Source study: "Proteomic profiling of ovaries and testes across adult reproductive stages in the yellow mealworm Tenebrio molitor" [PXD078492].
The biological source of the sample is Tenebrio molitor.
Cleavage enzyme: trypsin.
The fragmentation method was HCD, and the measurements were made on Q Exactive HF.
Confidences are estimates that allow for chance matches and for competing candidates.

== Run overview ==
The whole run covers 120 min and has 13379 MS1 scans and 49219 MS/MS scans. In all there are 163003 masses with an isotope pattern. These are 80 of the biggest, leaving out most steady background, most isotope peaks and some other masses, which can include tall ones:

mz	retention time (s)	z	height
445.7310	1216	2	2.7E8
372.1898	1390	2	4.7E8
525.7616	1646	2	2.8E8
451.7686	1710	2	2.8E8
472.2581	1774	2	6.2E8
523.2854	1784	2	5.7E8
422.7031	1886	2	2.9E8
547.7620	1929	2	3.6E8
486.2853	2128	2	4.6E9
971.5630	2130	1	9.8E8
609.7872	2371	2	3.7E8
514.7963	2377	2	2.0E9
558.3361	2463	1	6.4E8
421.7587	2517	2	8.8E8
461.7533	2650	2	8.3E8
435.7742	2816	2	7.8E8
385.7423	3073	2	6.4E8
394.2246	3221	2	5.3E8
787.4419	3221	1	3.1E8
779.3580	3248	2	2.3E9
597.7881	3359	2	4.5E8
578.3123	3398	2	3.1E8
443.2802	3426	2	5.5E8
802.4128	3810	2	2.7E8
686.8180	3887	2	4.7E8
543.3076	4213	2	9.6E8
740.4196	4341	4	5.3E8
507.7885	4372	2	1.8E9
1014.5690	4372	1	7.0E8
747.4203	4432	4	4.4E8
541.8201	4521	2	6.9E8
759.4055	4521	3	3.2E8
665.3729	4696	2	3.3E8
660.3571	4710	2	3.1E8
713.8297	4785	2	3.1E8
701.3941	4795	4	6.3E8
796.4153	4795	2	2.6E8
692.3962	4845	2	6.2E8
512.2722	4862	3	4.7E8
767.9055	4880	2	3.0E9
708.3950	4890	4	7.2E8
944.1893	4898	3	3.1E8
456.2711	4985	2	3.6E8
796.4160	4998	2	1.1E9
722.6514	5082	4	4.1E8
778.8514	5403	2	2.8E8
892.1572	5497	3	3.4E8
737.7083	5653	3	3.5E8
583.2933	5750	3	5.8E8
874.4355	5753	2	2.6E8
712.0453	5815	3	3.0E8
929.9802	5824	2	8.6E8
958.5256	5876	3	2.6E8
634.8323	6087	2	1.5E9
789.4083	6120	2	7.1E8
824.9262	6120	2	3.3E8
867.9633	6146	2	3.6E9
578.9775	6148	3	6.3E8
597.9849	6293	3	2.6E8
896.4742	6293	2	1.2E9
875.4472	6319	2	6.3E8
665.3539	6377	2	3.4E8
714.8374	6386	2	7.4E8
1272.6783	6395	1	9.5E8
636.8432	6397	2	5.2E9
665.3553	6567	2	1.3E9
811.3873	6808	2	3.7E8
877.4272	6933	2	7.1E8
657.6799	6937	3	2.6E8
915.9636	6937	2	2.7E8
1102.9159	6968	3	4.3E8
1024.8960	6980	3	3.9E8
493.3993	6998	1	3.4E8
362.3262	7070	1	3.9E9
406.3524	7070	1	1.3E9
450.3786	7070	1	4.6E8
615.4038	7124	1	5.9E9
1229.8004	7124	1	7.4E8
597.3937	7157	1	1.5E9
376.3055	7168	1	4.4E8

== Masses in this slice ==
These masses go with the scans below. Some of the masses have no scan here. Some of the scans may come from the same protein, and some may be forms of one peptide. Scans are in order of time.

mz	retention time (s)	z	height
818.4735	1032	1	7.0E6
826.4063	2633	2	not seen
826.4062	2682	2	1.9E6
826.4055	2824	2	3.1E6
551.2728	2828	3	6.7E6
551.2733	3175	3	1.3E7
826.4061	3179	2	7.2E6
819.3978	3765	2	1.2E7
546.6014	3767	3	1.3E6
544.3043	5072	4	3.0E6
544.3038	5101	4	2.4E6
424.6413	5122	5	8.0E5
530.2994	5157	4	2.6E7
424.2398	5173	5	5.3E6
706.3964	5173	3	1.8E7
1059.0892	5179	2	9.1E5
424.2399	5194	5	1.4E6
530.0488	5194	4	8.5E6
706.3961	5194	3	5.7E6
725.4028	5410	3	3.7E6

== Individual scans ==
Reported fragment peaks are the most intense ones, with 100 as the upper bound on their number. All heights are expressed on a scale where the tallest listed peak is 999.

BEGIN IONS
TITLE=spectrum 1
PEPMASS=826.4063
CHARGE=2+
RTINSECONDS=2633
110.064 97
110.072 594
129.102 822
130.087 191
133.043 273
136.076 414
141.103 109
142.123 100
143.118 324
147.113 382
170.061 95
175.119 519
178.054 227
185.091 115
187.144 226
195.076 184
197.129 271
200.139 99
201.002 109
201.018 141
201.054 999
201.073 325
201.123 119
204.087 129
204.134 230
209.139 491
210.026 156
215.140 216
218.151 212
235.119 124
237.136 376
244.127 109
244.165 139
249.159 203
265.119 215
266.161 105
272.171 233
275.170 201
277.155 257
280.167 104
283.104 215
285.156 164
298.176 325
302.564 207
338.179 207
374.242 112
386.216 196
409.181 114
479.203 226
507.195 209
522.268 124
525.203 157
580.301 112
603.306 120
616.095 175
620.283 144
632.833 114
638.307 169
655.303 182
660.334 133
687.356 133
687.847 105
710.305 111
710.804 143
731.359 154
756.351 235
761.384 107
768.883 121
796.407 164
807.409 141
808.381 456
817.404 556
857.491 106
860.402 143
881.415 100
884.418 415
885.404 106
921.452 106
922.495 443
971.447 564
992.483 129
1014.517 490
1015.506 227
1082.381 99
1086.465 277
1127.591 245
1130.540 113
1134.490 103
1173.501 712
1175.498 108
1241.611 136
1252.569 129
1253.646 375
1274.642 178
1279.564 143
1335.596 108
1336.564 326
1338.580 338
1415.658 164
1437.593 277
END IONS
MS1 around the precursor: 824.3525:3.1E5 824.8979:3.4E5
Possible peptides:
1) HVGDLGNVEAGGD(+57.02)GVAK (70%)
Annotated peaks:
* 110.072 = Imm-H
* 129.102 = y1-H2O
* 130.087 = y1-NH3
* 147.113 = y1
* 200.139 = y2-H2O
* 201.123 = y2-NH3
* 209.139 = a2
* 218.151 = y2
* 237.136 = b2
* 266.161 = a3
* 374.242 = y4
* 409.181 = b4
* 522.268 = b5
* 603.306 = y6
* 660.334 = y7
* 731.359 = y8
* 817.404 = p-H2O++
* 860.402 = y9
* 921.452 = b9
* 992.483 = b10
* 1130.540 = y12
* 1335.596 = b14
* 1415.658 = y15

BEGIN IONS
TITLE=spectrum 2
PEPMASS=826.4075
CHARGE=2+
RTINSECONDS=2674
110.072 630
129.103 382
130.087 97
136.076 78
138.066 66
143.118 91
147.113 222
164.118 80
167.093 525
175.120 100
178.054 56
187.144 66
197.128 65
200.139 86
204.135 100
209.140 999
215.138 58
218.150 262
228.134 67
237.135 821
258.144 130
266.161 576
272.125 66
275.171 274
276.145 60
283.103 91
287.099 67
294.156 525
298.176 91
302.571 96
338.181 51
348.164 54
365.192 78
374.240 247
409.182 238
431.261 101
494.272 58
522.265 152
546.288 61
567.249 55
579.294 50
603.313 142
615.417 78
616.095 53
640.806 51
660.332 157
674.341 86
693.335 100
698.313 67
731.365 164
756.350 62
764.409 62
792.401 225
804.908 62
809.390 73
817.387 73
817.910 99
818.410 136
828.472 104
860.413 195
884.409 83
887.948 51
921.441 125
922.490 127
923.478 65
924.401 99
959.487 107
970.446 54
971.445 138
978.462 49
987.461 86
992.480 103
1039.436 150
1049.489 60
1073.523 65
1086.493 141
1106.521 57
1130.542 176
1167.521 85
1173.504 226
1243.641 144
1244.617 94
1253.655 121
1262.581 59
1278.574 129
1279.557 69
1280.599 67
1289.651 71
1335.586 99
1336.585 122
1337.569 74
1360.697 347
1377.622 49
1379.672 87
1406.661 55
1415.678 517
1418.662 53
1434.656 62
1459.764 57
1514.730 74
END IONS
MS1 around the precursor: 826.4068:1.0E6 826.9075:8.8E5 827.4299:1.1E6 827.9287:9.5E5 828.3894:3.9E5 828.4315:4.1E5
Possible peptides:
1) HVGDLGNVEAGGD(+57.02)GVAK (75%)
Annotated peaks:
* 110.072 = Imm-H
* 129.103 = y1-H2O
* 130.087 = y1-NH3
* 147.113 = y1
* 200.139 = y2-H2O
* 209.140 = a2
* 218.150 = y2
* 228.134 = int(GVA)
* 237.135 = b2
* 266.161 = a3
* 272.125 = int(VGD)
* 276.145 = b3-H2O
* 287.099 = int(GGD(+57.02))
* 294.156 = b3
* 374.240 = y4
* 409.182 = b4
* 494.272 = a5
* 522.265 = b5
* 546.288 = y5
* 579.294 = b6
* 603.313 = y6
* 660.332 = y7
* 693.335 = b7
* 731.365 = y8
* 764.409 = a8
* 792.401 = b8
* 860.413 = y9
* 921.441 = b9
* 959.487 = y10
* 992.480 = b10
* 1049.489 = b11
* 1073.523 = y11
* 1106.521 = b12
* 1130.542 = y12
* 1243.641 = y13
* 1278.574 = b13
* 1335.586 = b14
* 1336.585 = b14 M+1
* 1406.661 = a15
* 1415.678 = y15
* 1434.656 = b15
* 1514.730 = y16

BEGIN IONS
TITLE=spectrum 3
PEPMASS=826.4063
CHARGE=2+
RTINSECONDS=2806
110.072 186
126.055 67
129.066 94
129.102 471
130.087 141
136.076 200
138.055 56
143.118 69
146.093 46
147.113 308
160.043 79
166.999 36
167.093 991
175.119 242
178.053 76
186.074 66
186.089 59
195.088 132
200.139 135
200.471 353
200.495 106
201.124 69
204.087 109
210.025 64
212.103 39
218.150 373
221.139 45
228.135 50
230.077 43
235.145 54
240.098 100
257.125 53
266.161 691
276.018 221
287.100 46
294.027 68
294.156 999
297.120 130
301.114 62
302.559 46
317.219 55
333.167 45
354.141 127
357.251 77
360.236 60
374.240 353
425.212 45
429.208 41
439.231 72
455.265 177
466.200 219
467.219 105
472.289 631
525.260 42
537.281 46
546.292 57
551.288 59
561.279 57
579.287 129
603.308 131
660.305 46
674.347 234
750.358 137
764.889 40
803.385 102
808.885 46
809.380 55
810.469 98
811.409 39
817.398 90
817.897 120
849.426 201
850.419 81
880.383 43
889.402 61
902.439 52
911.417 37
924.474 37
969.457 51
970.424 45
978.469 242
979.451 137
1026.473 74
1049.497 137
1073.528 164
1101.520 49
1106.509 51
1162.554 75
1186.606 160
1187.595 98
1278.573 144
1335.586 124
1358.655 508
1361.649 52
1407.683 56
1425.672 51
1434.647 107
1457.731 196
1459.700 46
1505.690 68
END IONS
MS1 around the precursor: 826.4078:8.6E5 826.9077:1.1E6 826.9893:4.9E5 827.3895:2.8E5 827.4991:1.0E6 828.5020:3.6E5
Possible peptides:
1) H(+57.02)VGDLGNVEAGGDGVAK (85%)
2) (+57.02)-HVGDLGNVEAGGDGVAK (5%)
Annotated peaks for the first candidate:
* 110.072 = Imm-H
* 129.066 = int(AG)
* 129.102 = y1-H2O
* 130.087 = y1-NH3
* 147.113 = y1
* 167.093 = a1
* 186.089 = int(AGG)
* 200.139 = y2-H2O
* 201.124 = y2-NH3
* 218.150 = y2
* 228.135 = int(GVA)
* 230.077 = int(GGD)
* 266.161 = a2
* 287.100 = int(GGDG)
* 294.156 = b2
* 301.114 = int(AGGD)
* 317.219 = y3
* 333.167 = b3-H2O
* 374.240 = y4
* 425.212 = b8++
* 466.200 = b4
* 525.260 = b10++
* 546.292 = y6
* 561.279 = b5-H2O
* 579.287 = b5
* 603.308 = y7
* 674.347 = y8
* 750.358 = b7
* 803.385 = y9
* 817.398 = p-H2O++
* 817.897 = p-NH3++
* 849.426 = b8
* 978.469 = b9
* 1049.497 = b10
* 1073.528 = y12
* 1106.509 = b11
* 1186.606 = y13
* 1278.573 = b13
* 1335.586 = b14
* 1358.655 = y15
* 1434.647 = b15
* 1457.731 = y16
* 1505.690 = b16

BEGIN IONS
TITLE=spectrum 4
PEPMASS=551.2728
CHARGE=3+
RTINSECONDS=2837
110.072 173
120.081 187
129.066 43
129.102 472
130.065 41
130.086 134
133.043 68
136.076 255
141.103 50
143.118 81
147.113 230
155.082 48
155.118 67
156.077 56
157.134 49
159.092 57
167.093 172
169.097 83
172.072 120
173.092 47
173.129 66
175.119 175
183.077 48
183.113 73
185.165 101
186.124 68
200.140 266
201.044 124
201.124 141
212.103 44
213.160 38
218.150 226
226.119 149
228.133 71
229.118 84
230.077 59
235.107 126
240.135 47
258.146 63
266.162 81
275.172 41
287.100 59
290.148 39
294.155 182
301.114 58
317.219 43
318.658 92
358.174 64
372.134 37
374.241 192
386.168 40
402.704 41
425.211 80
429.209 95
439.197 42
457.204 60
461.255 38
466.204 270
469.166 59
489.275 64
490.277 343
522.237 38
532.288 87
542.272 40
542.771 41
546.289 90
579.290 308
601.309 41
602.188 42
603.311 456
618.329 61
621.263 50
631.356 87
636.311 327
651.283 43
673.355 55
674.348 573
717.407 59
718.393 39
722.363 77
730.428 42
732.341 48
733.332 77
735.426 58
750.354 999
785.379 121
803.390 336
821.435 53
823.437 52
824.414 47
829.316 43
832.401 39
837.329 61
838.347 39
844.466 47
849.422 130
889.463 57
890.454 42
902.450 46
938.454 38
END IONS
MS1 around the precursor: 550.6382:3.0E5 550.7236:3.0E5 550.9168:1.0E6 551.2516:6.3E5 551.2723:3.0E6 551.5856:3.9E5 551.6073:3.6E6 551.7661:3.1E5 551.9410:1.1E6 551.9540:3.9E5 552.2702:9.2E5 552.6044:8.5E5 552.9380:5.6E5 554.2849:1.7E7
Possible peptides:
1) H(+57.02)VGDLGNVEAGGDGVAK (35%)
2) (+57.02)-HVGDLGNVEAGGDGVAK (35%)
Annotated peaks for the first candidate:
* 110.072 = Imm-H
* 129.066 = int(AG)
* 129.102 = y1-H2O
* 130.086 = y1-NH3
* 147.113 = y1
* 167.093 = a1
* 172.072 = int(GN)
* 200.140 = y2-H2O
* 201.124 = y2-NH3
* 218.150 = y2
* 228.133 = int(GVA)
* 229.118 = int(DL)
* 230.077 = int(GGD)
* 266.162 = a2
* 287.100 = int(GGDG)
* 290.148 = b5++
* 294.155 = b2
* 301.114 = int(AGGD)
* 317.219 = y3
* 318.658 = b6++
* 374.241 = y4
* 425.211 = b8++
* 466.204 = b4
* 546.289 = y6
* 579.290 = b5
* 603.311 = y7
* 636.311 = b6
* 674.348 = y8
* 722.363 = a7
* 732.341 = b7-H2O
* 733.332 = b7-NH3
* 750.354 = b7
* 785.379 = y9-H2O
* 803.390 = y9
* 832.401 = b8-NH3
* 849.422 = b8

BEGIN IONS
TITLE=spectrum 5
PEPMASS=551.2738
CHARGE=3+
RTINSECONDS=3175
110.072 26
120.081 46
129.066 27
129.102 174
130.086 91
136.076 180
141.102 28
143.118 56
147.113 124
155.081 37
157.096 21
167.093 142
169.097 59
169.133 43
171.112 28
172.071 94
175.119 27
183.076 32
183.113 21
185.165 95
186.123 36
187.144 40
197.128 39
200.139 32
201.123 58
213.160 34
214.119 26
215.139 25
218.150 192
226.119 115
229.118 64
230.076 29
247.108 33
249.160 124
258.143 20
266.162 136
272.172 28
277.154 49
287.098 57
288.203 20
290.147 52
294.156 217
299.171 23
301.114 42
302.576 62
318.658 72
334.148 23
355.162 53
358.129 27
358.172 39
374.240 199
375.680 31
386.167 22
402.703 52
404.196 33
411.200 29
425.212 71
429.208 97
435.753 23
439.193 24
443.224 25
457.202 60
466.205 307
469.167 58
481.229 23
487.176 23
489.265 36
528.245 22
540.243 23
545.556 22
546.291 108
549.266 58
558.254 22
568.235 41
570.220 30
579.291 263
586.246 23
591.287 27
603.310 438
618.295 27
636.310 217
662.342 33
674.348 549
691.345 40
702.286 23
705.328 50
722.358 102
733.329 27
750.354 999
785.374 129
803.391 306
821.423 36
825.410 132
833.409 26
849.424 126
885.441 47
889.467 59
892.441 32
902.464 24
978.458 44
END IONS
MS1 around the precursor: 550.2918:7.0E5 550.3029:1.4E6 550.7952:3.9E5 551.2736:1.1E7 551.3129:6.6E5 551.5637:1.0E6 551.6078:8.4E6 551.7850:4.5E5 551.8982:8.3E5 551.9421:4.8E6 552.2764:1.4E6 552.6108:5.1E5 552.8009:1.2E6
Possible peptides:
1) H(+57.02)VGDLGNVEAGGDGVAK (45%)
2) (+57.02)-HVGDLGNVEAGGDGVAK (20%)
Annotated peaks for the first candidate:
* 110.072 = Imm-H
* 129.066 = int(AG)
* 129.102 = y1-H2O
* 130.086 = y1-NH3
* 143.118 = int(LG-CO)
* 147.113 = y1
* 157.096 = int(VG)
* 167.093 = a1
* 171.112 = int(LG)
* 172.071 = int(GN)
* 186.123 = int(NV-CO)
* 200.139 = y2-H2O
* 201.123 = y2-NH3
* 214.119 = int(NV)
* 218.150 = y2
* 229.118 = int(DL)
* 230.076 = int(GGD)
* 266.162 = a2
* 287.098 = int(GGDG)
* 290.147 = b5++
* 294.156 = b2
* 301.114 = int(AGGD)
* 318.658 = b6++
* 374.240 = y4
* 375.680 = b7++
* 425.212 = b8++
* 443.224 = y10-NH3++
* 466.205 = b4
* 489.265 = y5
* 546.291 = y6
* 579.291 = b5
* 603.310 = y7
* 618.295 = b6-H2O
* 636.310 = b6
* 674.348 = y8
* 722.358 = a7
* 733.329 = b7-NH3
* 750.354 = b7
* 785.374 = y9-H2O
* 803.391 = y9
* 821.423 = a8
* 849.424 = b8
* 902.464 = y10
* 978.458 = b9

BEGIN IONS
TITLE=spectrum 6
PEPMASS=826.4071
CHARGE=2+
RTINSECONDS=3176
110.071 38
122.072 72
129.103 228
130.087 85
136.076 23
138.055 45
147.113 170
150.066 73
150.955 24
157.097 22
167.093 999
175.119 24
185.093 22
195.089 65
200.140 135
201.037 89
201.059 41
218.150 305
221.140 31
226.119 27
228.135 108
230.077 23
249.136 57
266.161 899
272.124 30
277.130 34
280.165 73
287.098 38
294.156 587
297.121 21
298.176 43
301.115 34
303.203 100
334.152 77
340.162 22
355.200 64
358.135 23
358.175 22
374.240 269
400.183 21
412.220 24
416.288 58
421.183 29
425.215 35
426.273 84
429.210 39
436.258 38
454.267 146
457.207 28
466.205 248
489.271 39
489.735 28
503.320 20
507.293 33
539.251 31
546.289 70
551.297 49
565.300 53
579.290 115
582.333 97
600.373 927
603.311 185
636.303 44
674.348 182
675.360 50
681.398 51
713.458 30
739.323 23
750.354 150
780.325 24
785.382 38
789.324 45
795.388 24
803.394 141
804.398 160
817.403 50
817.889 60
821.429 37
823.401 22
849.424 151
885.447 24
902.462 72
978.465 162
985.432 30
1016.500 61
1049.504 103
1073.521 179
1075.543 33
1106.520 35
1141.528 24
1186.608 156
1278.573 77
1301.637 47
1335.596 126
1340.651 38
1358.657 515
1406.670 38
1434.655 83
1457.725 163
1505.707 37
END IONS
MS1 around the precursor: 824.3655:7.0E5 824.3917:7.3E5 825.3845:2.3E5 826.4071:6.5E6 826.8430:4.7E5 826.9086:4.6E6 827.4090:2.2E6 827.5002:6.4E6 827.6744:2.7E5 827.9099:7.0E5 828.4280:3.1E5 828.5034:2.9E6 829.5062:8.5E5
Same precursor as scan 3, but 6 min later. The peaks in common include that scan's y6, y7, y8, y9, y12, y13, y15 and y16.
Possible peptides:
1) H(+57.02)VGDLGNVEAGGDGVAK (85%)
2) (+57.02)-HVGDLGNVEAGGDGVAK (5%)
Annotated peaks for the first candidate:
* 110.071 = Imm-H
* 129.103 = y1-H2O
* 130.087 = y1-NH3
* 147.113 = y1
* 157.097 = int(VG)
* 167.093 = a1
* 200.140 = y2-H2O
* 218.150 = y2
* 228.135 = int(GVA)
* 230.077 = int(GGD)
* 266.161 = a2
* 272.124 = int(VGD)
* 287.098 = int(GGDG)
* 294.156 = b2
* 301.115 = int(AGGD)
* 374.240 = y4
* 400.183 = int(DLGN)
* 425.215 = b8++
* 466.205 = b4
* 489.271 = y5
* 489.735 = b9++
* 546.289 = y6
* 551.297 = a5
* 579.290 = b5
* 603.311 = y7
* 674.348 = y8
* 750.354 = b7
* 785.382 = y9-H2O
* 803.394 = y9
* 817.403 = p-H2O++
* 817.889 = p-NH3++
* 821.429 = a8
* 849.424 = b8
* 902.462 = y10
* 978.465 = b9
* 1016.500 = y11
* 1049.504 = b10
* 1073.521 = y12
* 1106.520 = b11
* 1186.608 = y13
* 1278.573 = b13
* 1301.637 = y14
* 1335.596 = b14
* 1340.651 = y15-H2O
* 1358.657 = y15
* 1406.670 = a15
* 1434.655 = b15
* 1457.725 = y16
* 1505.707 = b16

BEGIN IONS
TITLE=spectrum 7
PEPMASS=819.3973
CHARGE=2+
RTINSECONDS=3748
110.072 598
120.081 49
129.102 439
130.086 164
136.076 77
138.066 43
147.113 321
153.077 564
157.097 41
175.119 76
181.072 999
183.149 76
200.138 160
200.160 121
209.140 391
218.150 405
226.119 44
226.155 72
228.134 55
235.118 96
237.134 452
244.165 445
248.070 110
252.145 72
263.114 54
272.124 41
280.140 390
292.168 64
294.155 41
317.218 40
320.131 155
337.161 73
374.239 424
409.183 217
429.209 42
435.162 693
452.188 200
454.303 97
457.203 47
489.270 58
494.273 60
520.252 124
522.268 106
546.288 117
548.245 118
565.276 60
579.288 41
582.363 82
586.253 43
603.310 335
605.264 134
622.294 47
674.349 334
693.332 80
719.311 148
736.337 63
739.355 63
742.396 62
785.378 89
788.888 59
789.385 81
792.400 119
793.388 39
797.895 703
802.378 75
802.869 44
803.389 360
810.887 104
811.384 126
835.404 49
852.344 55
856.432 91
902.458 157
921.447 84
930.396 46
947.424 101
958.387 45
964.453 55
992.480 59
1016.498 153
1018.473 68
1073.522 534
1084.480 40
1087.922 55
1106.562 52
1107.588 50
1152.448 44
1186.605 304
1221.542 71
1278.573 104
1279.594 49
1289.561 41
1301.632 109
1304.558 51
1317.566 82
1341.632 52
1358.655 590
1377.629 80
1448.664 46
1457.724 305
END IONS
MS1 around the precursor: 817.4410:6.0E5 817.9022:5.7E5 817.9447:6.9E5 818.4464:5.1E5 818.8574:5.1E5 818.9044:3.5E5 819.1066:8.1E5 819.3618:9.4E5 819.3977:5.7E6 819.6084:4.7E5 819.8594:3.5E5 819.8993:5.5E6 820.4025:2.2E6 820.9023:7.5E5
Against scan 3, the neutral mass is about 14.02 Da lighter. Recurring here: that scan's y6, y7, y8, y9, y12, y13, y15 and y16. Shifted by that mass: scan 3's b2 to 280.140, b4 to 452.188, b5 to 565.276, b7 to 736.337, b8 to 835.404.
Possible peptides:
1) (+43.01)-HVGDLGNVEAGGDGVAK (90%)
Annotated peaks:
* 110.072 = Imm-H
* 129.102 = y1-H2O
* 130.086 = y1-NH3
* 147.113 = y1
* 153.077 = a1
* 157.097 = int(VG)
* 181.072 = b1
* 200.138 = y2-H2O
* 218.150 = y2
* 228.134 = int(GVA)
* 252.145 = a2
* 272.124 = int(VGD)
* 280.140 = b2
* 317.218 = y3
* 337.161 = b3
* 374.239 = y4
* 452.188 = b4
* 489.270 = y5
* 546.288 = y6
* 565.276 = b5
* 603.310 = y7
* 622.294 = b6
* 674.349 = y8
* 719.311 = b7-NH3
* 736.337 = b7
* 785.378 = y9-H2O
* 803.389 = y9
* 810.887 = p-NH3++
* 811.384 = p-NH3++ M+1
* 835.404 = b8
* 902.458 = y10
* 947.424 = b9-NH3
* 964.453 = b9
* 1016.498 = y11
* 1073.522 = y12
* 1186.605 = y13
* 1301.632 = y14
* 1304.558 = b14-NH3
* 1341.632 = y15-NH3
* 1358.655 = y15
* 1457.724 = y16

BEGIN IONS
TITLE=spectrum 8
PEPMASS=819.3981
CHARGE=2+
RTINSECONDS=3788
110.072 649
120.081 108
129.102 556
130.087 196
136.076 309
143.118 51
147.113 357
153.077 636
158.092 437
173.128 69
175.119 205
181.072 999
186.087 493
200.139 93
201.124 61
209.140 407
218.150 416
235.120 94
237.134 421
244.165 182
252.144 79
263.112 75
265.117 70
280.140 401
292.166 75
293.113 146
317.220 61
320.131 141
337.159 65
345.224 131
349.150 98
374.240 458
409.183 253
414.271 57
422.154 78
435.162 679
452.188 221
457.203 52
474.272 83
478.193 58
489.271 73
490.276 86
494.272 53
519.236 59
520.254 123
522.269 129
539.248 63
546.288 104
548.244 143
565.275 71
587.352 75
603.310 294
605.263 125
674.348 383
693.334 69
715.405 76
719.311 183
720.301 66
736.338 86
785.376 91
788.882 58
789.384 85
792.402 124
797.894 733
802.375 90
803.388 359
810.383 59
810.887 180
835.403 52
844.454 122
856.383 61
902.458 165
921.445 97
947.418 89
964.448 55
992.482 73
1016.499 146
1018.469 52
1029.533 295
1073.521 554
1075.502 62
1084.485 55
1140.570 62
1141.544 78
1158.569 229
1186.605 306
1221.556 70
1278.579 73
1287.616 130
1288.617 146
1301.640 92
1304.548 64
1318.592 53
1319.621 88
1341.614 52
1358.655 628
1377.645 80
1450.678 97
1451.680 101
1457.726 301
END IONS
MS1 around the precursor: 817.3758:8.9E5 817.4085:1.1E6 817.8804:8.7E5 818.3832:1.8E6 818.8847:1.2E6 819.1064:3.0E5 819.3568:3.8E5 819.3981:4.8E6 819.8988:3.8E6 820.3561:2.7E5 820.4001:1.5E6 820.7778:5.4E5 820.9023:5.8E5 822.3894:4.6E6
Same precursor as scan 7. The peaks in common include that scan's y9, y10, y11, y12, y13, y14, y15 and y16.
Possible peptides:
1) (+43.01)-HVGDLGNVEAGGDGVAK (90%)
Annotated peaks:
* 110.072 = Imm-H
* 129.102 = y1-H2O
* 130.087 = y1-NH3
* 147.113 = y1
* 153.077 = a1
* 181.072 = b1
* 186.087 = int(AGG)
* 200.139 = y2-H2O
* 201.124 = y2-NH3
* 218.150 = y2
* 252.144 = a2
* 280.140 = b2
* 317.220 = y3
* 337.159 = b3
* 374.240 = y4
* 452.188 = b4
* 489.271 = y5
* 546.288 = y6
* 565.275 = b5
* 603.310 = y7
* 674.348 = y8
* 719.311 = b7-NH3
* 736.338 = b7
* 785.376 = y9-H2O
* 803.388 = y9
* 810.887 = p-NH3++
* 835.403 = b8
* 902.458 = y10
* 947.418 = b9-NH3
* 964.448 = b9
* 1016.499 = y11
* 1073.521 = y12
* 1186.605 = y13
* 1301.640 = y14
* 1304.548 = b14-NH3
* 1358.655 = y15
* 1457.726 = y16

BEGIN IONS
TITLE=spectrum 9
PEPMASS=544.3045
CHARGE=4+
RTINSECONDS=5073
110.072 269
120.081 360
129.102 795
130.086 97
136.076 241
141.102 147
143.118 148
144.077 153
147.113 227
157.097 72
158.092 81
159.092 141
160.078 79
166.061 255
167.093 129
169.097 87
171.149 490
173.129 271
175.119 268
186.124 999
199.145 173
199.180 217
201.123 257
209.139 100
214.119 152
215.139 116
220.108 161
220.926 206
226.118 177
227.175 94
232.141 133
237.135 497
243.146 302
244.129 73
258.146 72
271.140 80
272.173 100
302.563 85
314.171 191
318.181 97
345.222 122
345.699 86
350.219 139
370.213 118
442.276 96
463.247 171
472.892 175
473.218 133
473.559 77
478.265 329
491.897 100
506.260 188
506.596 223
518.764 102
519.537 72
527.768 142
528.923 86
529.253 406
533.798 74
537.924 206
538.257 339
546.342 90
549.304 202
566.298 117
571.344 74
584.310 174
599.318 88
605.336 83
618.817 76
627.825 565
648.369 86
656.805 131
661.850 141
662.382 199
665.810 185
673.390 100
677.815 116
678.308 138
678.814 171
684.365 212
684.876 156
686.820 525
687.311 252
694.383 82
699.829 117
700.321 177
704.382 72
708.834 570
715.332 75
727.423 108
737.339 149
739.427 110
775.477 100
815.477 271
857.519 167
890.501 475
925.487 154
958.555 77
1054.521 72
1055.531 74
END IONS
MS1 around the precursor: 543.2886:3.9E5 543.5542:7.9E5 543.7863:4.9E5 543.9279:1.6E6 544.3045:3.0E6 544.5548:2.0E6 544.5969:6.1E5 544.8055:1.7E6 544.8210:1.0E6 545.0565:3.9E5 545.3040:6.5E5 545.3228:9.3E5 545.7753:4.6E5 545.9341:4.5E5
Possible peptides:
1) VHITDKLISLEGEH(+57.02)SIIGR (70%)
Annotated peaks:
* 110.072 = Imm-H
* 158.092 = y1-NH3
* 175.119 = y1
* 209.139 = a2
* 232.141 = y2
* 237.135 = b2
* 345.222 = y3
* 350.219 = b3
* 370.213 = y6++
* 463.247 = y8++
* 518.764 = y9-H2O++
* 519.537 = y18++++
* 527.768 = y9++
* 566.298 = b5
* 584.310 = y10++
* 618.817 = y11-H2O++
* 627.825 = y11++
* 684.365 = y12++
* 694.383 = b6
* 739.427 = y6
* 925.487 = y8
* 1054.521 = y9
* 1055.531 = y9 M+1

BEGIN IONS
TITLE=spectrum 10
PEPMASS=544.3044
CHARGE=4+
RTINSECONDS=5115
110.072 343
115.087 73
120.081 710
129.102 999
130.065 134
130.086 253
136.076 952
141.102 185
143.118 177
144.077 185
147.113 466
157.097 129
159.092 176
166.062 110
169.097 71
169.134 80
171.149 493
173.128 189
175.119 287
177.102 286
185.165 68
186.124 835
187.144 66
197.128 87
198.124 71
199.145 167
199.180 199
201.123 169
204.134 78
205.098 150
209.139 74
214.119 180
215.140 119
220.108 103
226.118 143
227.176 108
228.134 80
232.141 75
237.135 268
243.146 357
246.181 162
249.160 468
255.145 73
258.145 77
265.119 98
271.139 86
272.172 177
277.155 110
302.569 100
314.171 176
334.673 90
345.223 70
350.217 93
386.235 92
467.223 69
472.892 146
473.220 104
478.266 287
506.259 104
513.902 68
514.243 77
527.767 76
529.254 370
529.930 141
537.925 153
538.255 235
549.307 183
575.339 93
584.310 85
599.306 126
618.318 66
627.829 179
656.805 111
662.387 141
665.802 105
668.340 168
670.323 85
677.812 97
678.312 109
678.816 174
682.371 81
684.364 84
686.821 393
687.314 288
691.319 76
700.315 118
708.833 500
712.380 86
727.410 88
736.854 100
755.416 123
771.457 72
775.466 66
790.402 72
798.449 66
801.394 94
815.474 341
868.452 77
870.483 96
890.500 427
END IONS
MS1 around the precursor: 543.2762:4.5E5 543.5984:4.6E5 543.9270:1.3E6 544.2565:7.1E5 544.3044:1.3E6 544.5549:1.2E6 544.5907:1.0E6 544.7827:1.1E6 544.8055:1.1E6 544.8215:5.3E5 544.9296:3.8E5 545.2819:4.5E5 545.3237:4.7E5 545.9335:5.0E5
Possible peptides:
1) VHITDKLISLE(+57.02)GEHSIIGR (20%)
2) VHITDKLISLEGEH(+57.02)SIIGR (15%)
3) VHITDKLISLEGE(+57.02)HSIIGR (5%)
Annotated peaks for the first candidate:
* 110.072 = Imm-H
* 175.119 = y1
* 209.139 = a2
* 228.134 = y6+++
* 232.141 = y2
* 237.135 = b2
* 345.223 = y3
* 350.217 = b3
* 527.767 = y9++
* 584.310 = y10++
* 627.829 = y11++
* 682.371 = b12++
* 684.364 = y12++
* 868.452 = y8

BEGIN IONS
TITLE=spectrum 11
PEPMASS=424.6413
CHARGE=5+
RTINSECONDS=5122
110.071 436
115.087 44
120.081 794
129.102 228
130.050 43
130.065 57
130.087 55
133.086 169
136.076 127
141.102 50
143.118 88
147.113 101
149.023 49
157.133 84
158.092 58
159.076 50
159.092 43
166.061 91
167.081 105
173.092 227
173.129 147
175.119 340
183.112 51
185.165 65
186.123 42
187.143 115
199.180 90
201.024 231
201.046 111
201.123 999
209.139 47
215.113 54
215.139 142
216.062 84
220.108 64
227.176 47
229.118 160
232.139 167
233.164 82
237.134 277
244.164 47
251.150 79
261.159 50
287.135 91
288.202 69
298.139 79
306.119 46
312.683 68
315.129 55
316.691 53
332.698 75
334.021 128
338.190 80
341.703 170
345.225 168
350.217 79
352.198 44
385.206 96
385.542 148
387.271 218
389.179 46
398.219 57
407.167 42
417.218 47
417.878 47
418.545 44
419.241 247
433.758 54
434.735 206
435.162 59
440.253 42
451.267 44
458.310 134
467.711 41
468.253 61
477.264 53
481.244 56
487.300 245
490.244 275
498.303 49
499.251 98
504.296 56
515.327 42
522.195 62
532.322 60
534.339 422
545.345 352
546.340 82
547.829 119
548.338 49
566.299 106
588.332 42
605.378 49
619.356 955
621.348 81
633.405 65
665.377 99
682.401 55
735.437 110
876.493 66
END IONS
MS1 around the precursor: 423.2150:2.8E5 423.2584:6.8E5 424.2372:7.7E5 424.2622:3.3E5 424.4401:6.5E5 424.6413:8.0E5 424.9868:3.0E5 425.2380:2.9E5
Possible peptides:
1) VHITDKLISLEGEHSIIGR via the M+2 peak (99%)
Annotated peaks:
* 110.071 = Imm-H
* 158.092 = y1-NH3
* 175.119 = y1
* 209.139 = a2
* 215.113 = y2-NH3
* 232.139 = y2
* 237.134 = b2
* 332.698 = y6-H2O++
* 341.703 = y6++
* 345.225 = y3
* 350.217 = b3
* 352.198 = int(HIT)
* 434.735 = y8++
* 451.267 = b4
* 458.310 = y4
* 490.244 = y9-H2O++
* 499.251 = y9++
* 504.296 = b9++
* 545.345 = y5
* 566.299 = b5
* 665.377 = y6-NH3
* 682.401 = y6

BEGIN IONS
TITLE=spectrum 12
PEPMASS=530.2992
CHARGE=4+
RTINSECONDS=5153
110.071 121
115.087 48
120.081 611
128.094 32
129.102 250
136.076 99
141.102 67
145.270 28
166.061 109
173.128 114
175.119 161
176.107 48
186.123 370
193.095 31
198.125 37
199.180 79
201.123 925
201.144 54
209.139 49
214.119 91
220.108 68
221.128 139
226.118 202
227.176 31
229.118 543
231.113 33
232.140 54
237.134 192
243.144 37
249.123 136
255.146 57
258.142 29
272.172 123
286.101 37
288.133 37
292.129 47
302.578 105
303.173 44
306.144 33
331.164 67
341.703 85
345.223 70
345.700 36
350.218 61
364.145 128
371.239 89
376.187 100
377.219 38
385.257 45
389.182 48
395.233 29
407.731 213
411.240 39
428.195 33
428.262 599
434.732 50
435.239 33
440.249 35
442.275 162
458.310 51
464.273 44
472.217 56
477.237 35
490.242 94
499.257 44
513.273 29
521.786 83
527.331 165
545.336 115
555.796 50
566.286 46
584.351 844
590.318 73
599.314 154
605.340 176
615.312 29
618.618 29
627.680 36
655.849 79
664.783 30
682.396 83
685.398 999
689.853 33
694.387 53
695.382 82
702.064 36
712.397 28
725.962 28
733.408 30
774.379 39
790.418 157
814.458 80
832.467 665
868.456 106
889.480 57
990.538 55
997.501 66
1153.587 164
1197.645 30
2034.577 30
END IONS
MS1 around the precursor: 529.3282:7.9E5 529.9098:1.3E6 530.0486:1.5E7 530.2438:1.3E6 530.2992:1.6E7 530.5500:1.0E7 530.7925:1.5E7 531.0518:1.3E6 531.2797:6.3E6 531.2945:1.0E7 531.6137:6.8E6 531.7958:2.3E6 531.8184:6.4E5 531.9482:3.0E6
Possible peptides:
1) VHITDKLISLEGEHSIIGR via the M+1 peak (99%)
Annotated peaks:
* 110.071 = Imm-H
* 175.119 = y1
* 209.139 = a2
* 232.140 = y2
* 237.134 = b2
* 341.703 = y6++
* 345.223 = y3
* 350.218 = b3
* 395.233 = b7-H2O++
* 434.732 = y8++
* 458.310 = y4
* 490.242 = y9-H2O++
* 499.257 = y9++
* 527.331 = y5-H2O
* 545.336 = y5
* 555.796 = y10++
* 566.286 = b5
* 599.314 = y11++
* 627.680 = y17+++
* 655.849 = y12++
* 682.396 = y6
* 694.387 = b6
* 712.397 = y13++
* 868.456 = y8
* 997.501 = y9

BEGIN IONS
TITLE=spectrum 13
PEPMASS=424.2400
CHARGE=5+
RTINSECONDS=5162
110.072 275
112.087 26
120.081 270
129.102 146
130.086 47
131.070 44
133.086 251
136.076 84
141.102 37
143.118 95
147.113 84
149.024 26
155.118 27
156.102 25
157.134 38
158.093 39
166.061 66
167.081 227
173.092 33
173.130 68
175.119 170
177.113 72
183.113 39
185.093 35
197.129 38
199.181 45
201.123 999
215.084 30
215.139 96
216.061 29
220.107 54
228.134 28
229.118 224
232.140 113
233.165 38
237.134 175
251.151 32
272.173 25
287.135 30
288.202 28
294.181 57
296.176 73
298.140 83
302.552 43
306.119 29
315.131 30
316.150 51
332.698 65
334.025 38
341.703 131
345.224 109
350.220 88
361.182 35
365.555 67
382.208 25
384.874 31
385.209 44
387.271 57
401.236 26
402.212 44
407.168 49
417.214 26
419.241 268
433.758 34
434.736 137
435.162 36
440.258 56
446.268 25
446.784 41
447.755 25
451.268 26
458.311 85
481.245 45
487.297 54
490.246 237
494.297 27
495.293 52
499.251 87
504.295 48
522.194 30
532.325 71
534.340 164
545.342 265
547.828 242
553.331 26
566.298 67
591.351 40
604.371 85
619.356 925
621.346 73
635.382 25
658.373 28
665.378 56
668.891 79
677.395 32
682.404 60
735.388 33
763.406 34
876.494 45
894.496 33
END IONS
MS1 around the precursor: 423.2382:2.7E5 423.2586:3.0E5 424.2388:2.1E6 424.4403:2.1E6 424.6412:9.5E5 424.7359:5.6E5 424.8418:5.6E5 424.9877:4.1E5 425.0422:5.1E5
Possible peptides:
1) VHITDKLISLEGEHSIIGR (95%)
Annotated peaks:
* 110.072 = Imm-H
* 112.087 = Imm-R-NH3
* 158.093 = y1-NH3
* 175.119 = y1
* 228.134 = y6+++
* 232.140 = y2
* 237.134 = b2
* 332.698 = y6-H2O++
* 341.703 = y6++
* 345.224 = y3
* 350.220 = b3
* 434.736 = y8++
* 451.268 = b4
* 458.311 = y4
* 490.246 = y9-H2O++
* 495.293 = b9-H2O++
* 499.251 = y9++
* 504.295 = b9++
* 545.342 = y5
* 566.298 = b5
* 665.378 = y6-NH3
* 682.404 = y6

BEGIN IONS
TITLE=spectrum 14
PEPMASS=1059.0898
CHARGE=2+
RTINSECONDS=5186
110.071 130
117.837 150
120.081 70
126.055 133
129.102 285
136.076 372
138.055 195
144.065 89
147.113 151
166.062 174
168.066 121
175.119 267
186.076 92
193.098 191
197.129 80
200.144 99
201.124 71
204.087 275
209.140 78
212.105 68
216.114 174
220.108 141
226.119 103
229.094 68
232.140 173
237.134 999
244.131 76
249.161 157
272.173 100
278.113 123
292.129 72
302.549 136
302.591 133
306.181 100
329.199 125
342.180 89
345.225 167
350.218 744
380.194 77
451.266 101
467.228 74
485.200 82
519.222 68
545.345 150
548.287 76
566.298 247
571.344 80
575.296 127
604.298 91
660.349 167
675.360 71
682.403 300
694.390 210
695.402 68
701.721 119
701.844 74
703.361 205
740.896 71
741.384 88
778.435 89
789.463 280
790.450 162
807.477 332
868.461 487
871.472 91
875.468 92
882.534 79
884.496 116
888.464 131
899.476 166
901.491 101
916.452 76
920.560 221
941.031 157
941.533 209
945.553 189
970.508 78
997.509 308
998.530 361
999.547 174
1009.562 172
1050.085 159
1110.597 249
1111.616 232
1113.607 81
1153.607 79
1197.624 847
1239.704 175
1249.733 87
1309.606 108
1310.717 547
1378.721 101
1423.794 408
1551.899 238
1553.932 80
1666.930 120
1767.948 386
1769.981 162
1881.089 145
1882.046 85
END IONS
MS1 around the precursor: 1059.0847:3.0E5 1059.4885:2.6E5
Same neutral mass as scan 13, in a different charge state and at about the same time. Recurring here: scan 13's b3, b4, b5, y1, y2, y3, y5 and y6.
Possible peptides:
1) VHITDKLISLEGEHSIIGR (99%)
Annotated peaks:
* 110.071 = Imm-H
* 175.119 = y1
* 201.124 = int(IS)
* 209.140 = a2
* 232.140 = y2
* 237.134 = b2
* 244.131 = int(DK)
* 345.225 = y3
* 350.218 = b3
* 451.266 = b4
* 467.228 = int(HITD)
* 545.345 = y5
* 548.287 = b5-H2O
* 566.298 = b5
* 682.403 = y6
* 694.390 = b6
* 789.463 = b7-H2O
* 790.450 = b7-NH3
* 807.477 = b7
* 868.461 = y8
* 875.468 = y16-H2O++
* 884.496 = y16++
* 920.560 = b8
* 941.031 = y17++
* 941.533 = y17++ M+1
* 997.509 = y9
* 1009.562 = y18++
* 1050.085 = p-H2O++
* 1110.597 = y10
* 1197.624 = y11
* 1249.733 = b11
* 1310.717 = y12
* 1423.794 = y13
* 1551.899 = y14
* 1666.930 = y15
* 1767.948 = y16

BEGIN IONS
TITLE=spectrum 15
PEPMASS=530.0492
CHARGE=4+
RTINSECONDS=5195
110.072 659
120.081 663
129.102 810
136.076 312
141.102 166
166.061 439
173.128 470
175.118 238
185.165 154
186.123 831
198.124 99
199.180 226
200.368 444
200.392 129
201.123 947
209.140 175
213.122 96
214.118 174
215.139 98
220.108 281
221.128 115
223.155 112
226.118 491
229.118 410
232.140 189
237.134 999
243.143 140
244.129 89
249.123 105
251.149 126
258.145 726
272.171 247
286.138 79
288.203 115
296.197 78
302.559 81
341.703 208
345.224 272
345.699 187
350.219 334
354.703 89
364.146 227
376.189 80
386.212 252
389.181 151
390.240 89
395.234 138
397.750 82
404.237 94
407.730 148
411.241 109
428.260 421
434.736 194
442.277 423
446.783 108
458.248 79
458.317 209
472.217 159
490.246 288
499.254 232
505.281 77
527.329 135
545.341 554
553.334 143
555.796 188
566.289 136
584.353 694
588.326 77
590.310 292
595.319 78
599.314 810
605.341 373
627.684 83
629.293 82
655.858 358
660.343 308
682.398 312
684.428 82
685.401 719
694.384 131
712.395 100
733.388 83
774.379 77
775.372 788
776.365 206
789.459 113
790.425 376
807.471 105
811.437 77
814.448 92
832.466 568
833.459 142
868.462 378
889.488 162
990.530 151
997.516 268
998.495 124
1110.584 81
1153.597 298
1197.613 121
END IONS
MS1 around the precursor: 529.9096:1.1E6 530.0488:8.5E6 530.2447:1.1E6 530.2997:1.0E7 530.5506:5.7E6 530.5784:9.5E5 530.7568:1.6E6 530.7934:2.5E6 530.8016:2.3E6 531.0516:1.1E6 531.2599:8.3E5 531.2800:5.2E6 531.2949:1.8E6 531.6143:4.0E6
The same neutral mass as scan 14, at another charge and at about the same time. The peaks in common include scan 14's y2, y3, y5, y6, y8, y9, y10 and y11.
Possible peptides:
1) VHITDKLISLEGEHSIIGR (99%)
Annotated peaks:
* 110.072 = Imm-H
* 175.118 = y1
* 209.140 = a2
* 232.140 = y2
* 237.134 = b2
* 341.703 = y6++
* 345.224 = y3
* 350.219 = b3
* 395.234 = b7-H2O++
* 404.237 = b7++
* 434.736 = y8++
* 490.246 = y9-H2O++
* 499.254 = y9++
* 505.281 = y18++++
* 527.329 = y5-H2O
* 545.341 = y5
* 555.796 = y10++
* 566.289 = b5
* 590.310 = y11-H2O++
* 599.314 = y11++
* 627.684 = y17+++
* 655.858 = y12++
* 682.398 = y6
* 694.384 = b6
* 712.395 = y13++
* 789.459 = b7-H2O
* 807.471 = b7
* 811.437 = y7
* 868.462 = y8
* 997.516 = y9
* 1110.584 = y10
* 1197.613 = y11

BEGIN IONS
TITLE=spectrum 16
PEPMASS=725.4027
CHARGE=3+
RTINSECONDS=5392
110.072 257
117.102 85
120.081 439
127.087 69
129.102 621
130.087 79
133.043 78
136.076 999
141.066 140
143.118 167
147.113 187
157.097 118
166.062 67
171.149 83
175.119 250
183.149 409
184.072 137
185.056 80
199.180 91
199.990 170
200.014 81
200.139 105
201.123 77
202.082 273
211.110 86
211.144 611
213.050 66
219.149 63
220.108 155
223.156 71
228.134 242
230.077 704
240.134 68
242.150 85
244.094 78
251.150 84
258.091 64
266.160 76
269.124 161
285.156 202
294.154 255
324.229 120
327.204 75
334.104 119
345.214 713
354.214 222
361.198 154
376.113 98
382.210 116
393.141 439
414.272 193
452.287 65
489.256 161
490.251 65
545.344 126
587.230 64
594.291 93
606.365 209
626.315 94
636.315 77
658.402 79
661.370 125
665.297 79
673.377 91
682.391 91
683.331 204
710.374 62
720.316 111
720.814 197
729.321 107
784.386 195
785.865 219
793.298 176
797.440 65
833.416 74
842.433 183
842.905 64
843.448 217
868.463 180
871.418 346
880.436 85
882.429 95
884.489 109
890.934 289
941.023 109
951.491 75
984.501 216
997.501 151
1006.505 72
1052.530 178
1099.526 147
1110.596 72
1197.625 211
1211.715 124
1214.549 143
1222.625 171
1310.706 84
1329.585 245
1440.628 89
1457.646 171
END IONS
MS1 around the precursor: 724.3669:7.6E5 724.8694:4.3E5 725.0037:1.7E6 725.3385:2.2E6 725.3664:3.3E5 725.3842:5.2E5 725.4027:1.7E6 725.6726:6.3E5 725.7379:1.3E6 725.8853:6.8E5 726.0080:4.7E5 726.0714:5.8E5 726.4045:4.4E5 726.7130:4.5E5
Compared with scan 15, this peptide measures about 57.02 Da heavier. The peaks in common include scan 15's y1, y5, y6, y8, y9, y10 and y11. Moved by the same mass: that scan's b2 to 294.154.
Possible peptides:
1) (+57.02)-VHITDKLISLEGEHSIIGR (60%)
2) VH(+57.02)ITDKLISLEGEHSIIGR (10%)
Annotated peaks for the first candidate:
* 110.072 = Imm-H
* 129.102 = a1
* 157.097 = b1
* 175.119 = y1
* 266.160 = a2
* 294.154 = b2
* 490.251 = y9-H2O++
* 545.344 = y5
* 673.377 = b12-H2O++
* 682.391 = y6
* 868.463 = y8
* 884.489 = y16++
* 941.023 = y17++
* 997.501 = y9
* 1110.596 = y10
* 1197.625 = y11
* 1310.706 = y12

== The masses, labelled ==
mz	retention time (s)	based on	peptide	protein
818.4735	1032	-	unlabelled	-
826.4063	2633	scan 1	HVGDLGNVEAGGD(+57.02)GVAK (uncertain)	Superoxide dismutase [Cu-Zn] (A0A076G467), if the peptide is right
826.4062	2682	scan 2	HVGDLGNVEAGGD(+57.02)GVAK (uncertain)	Superoxide dismutase [Cu-Zn] (A0A076G467), if the peptide is right
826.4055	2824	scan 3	H(+57.02)VGDLGNVEAGGDGVAK (site uncertain)	Superoxide dismutase [Cu-Zn] (A0A076G467)
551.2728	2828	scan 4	H(+57.02)VGDLGNVEAGGDGVAK (only a guess)	Superoxide dismutase [Cu-Zn] (A0A076G467), if the peptide is right
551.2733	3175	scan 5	H(+57.02)VGDLGNVEAGGDGVAK (only a guess)	Superoxide dismutase [Cu-Zn] (A0A076G467), if the peptide is right
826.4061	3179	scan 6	H(+57.02)VGDLGNVEAGGDGVAK (site uncertain)	Superoxide dismutase [Cu-Zn] (A0A076G467)
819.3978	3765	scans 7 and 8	(+43.01)-HVGDLGNVEAGGDGVAK	Superoxide dismutase [Cu-Zn] (A0A076G467)
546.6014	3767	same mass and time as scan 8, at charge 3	(+43.01)-HVGDLGNVEAGGDGVAK	Superoxide dismutase [Cu-Zn] (A0A076G467)
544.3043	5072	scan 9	VHITDKLISLEGEH(+57.02)SIIGR (uncertain)	Superoxide dismutase [Cu-Zn] (A0A076G467), if the peptide is right
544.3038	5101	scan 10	VHITDKLISLE(+57.02)GEHSIIGR (only a guess)	Superoxide dismutase [Cu-Zn] (A0A076G467), if the peptide is right
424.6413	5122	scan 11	VHITDKLISLEGEHSIIGR via the M+2 peak	Superoxide dismutase [Cu-Zn] (A0A076G467)
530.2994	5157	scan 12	VHITDKLISLEGEHSIIGR via the M+1 peak	Superoxide dismutase [Cu-Zn] (A0A076G467)
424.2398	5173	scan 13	VHITDKLISLEGEHSIIGR	Superoxide dismutase [Cu-Zn] (A0A076G467)
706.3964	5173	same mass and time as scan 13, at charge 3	VHITDKLISLEGEHSIIGR	Superoxide dismutase [Cu-Zn] (A0A076G467)
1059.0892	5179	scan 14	VHITDKLISLEGEHSIIGR	Superoxide dismutase [Cu-Zn] (A0A076G467)
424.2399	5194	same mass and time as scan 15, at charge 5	VHITDKLISLEGEHSIIGR	Superoxide dismutase [Cu-Zn] (A0A076G467)
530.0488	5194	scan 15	VHITDKLISLEGEHSIIGR	Superoxide dismutase [Cu-Zn] (A0A076G467)
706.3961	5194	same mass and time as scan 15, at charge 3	VHITDKLISLEGEHSIIGR	Superoxide dismutase [Cu-Zn] (A0A076G467)
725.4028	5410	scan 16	(+57.02)-VHITDKLISLEGEHSIIGR (uncertain)	Superoxide dismutase [Cu-Zn] (A0A076G467), if the peptide is right

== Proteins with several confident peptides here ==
- Scans 3, 6, 7, 8, 11, 12, 13, 14 and 15: 2 peptides of Superoxide dismutase [Cu-Zn] (A0A076G467). These scans cover residues 79-114 of its 153 residues. Scans 1, 2, 4, 5, 9, 10 and 16 may belong here too.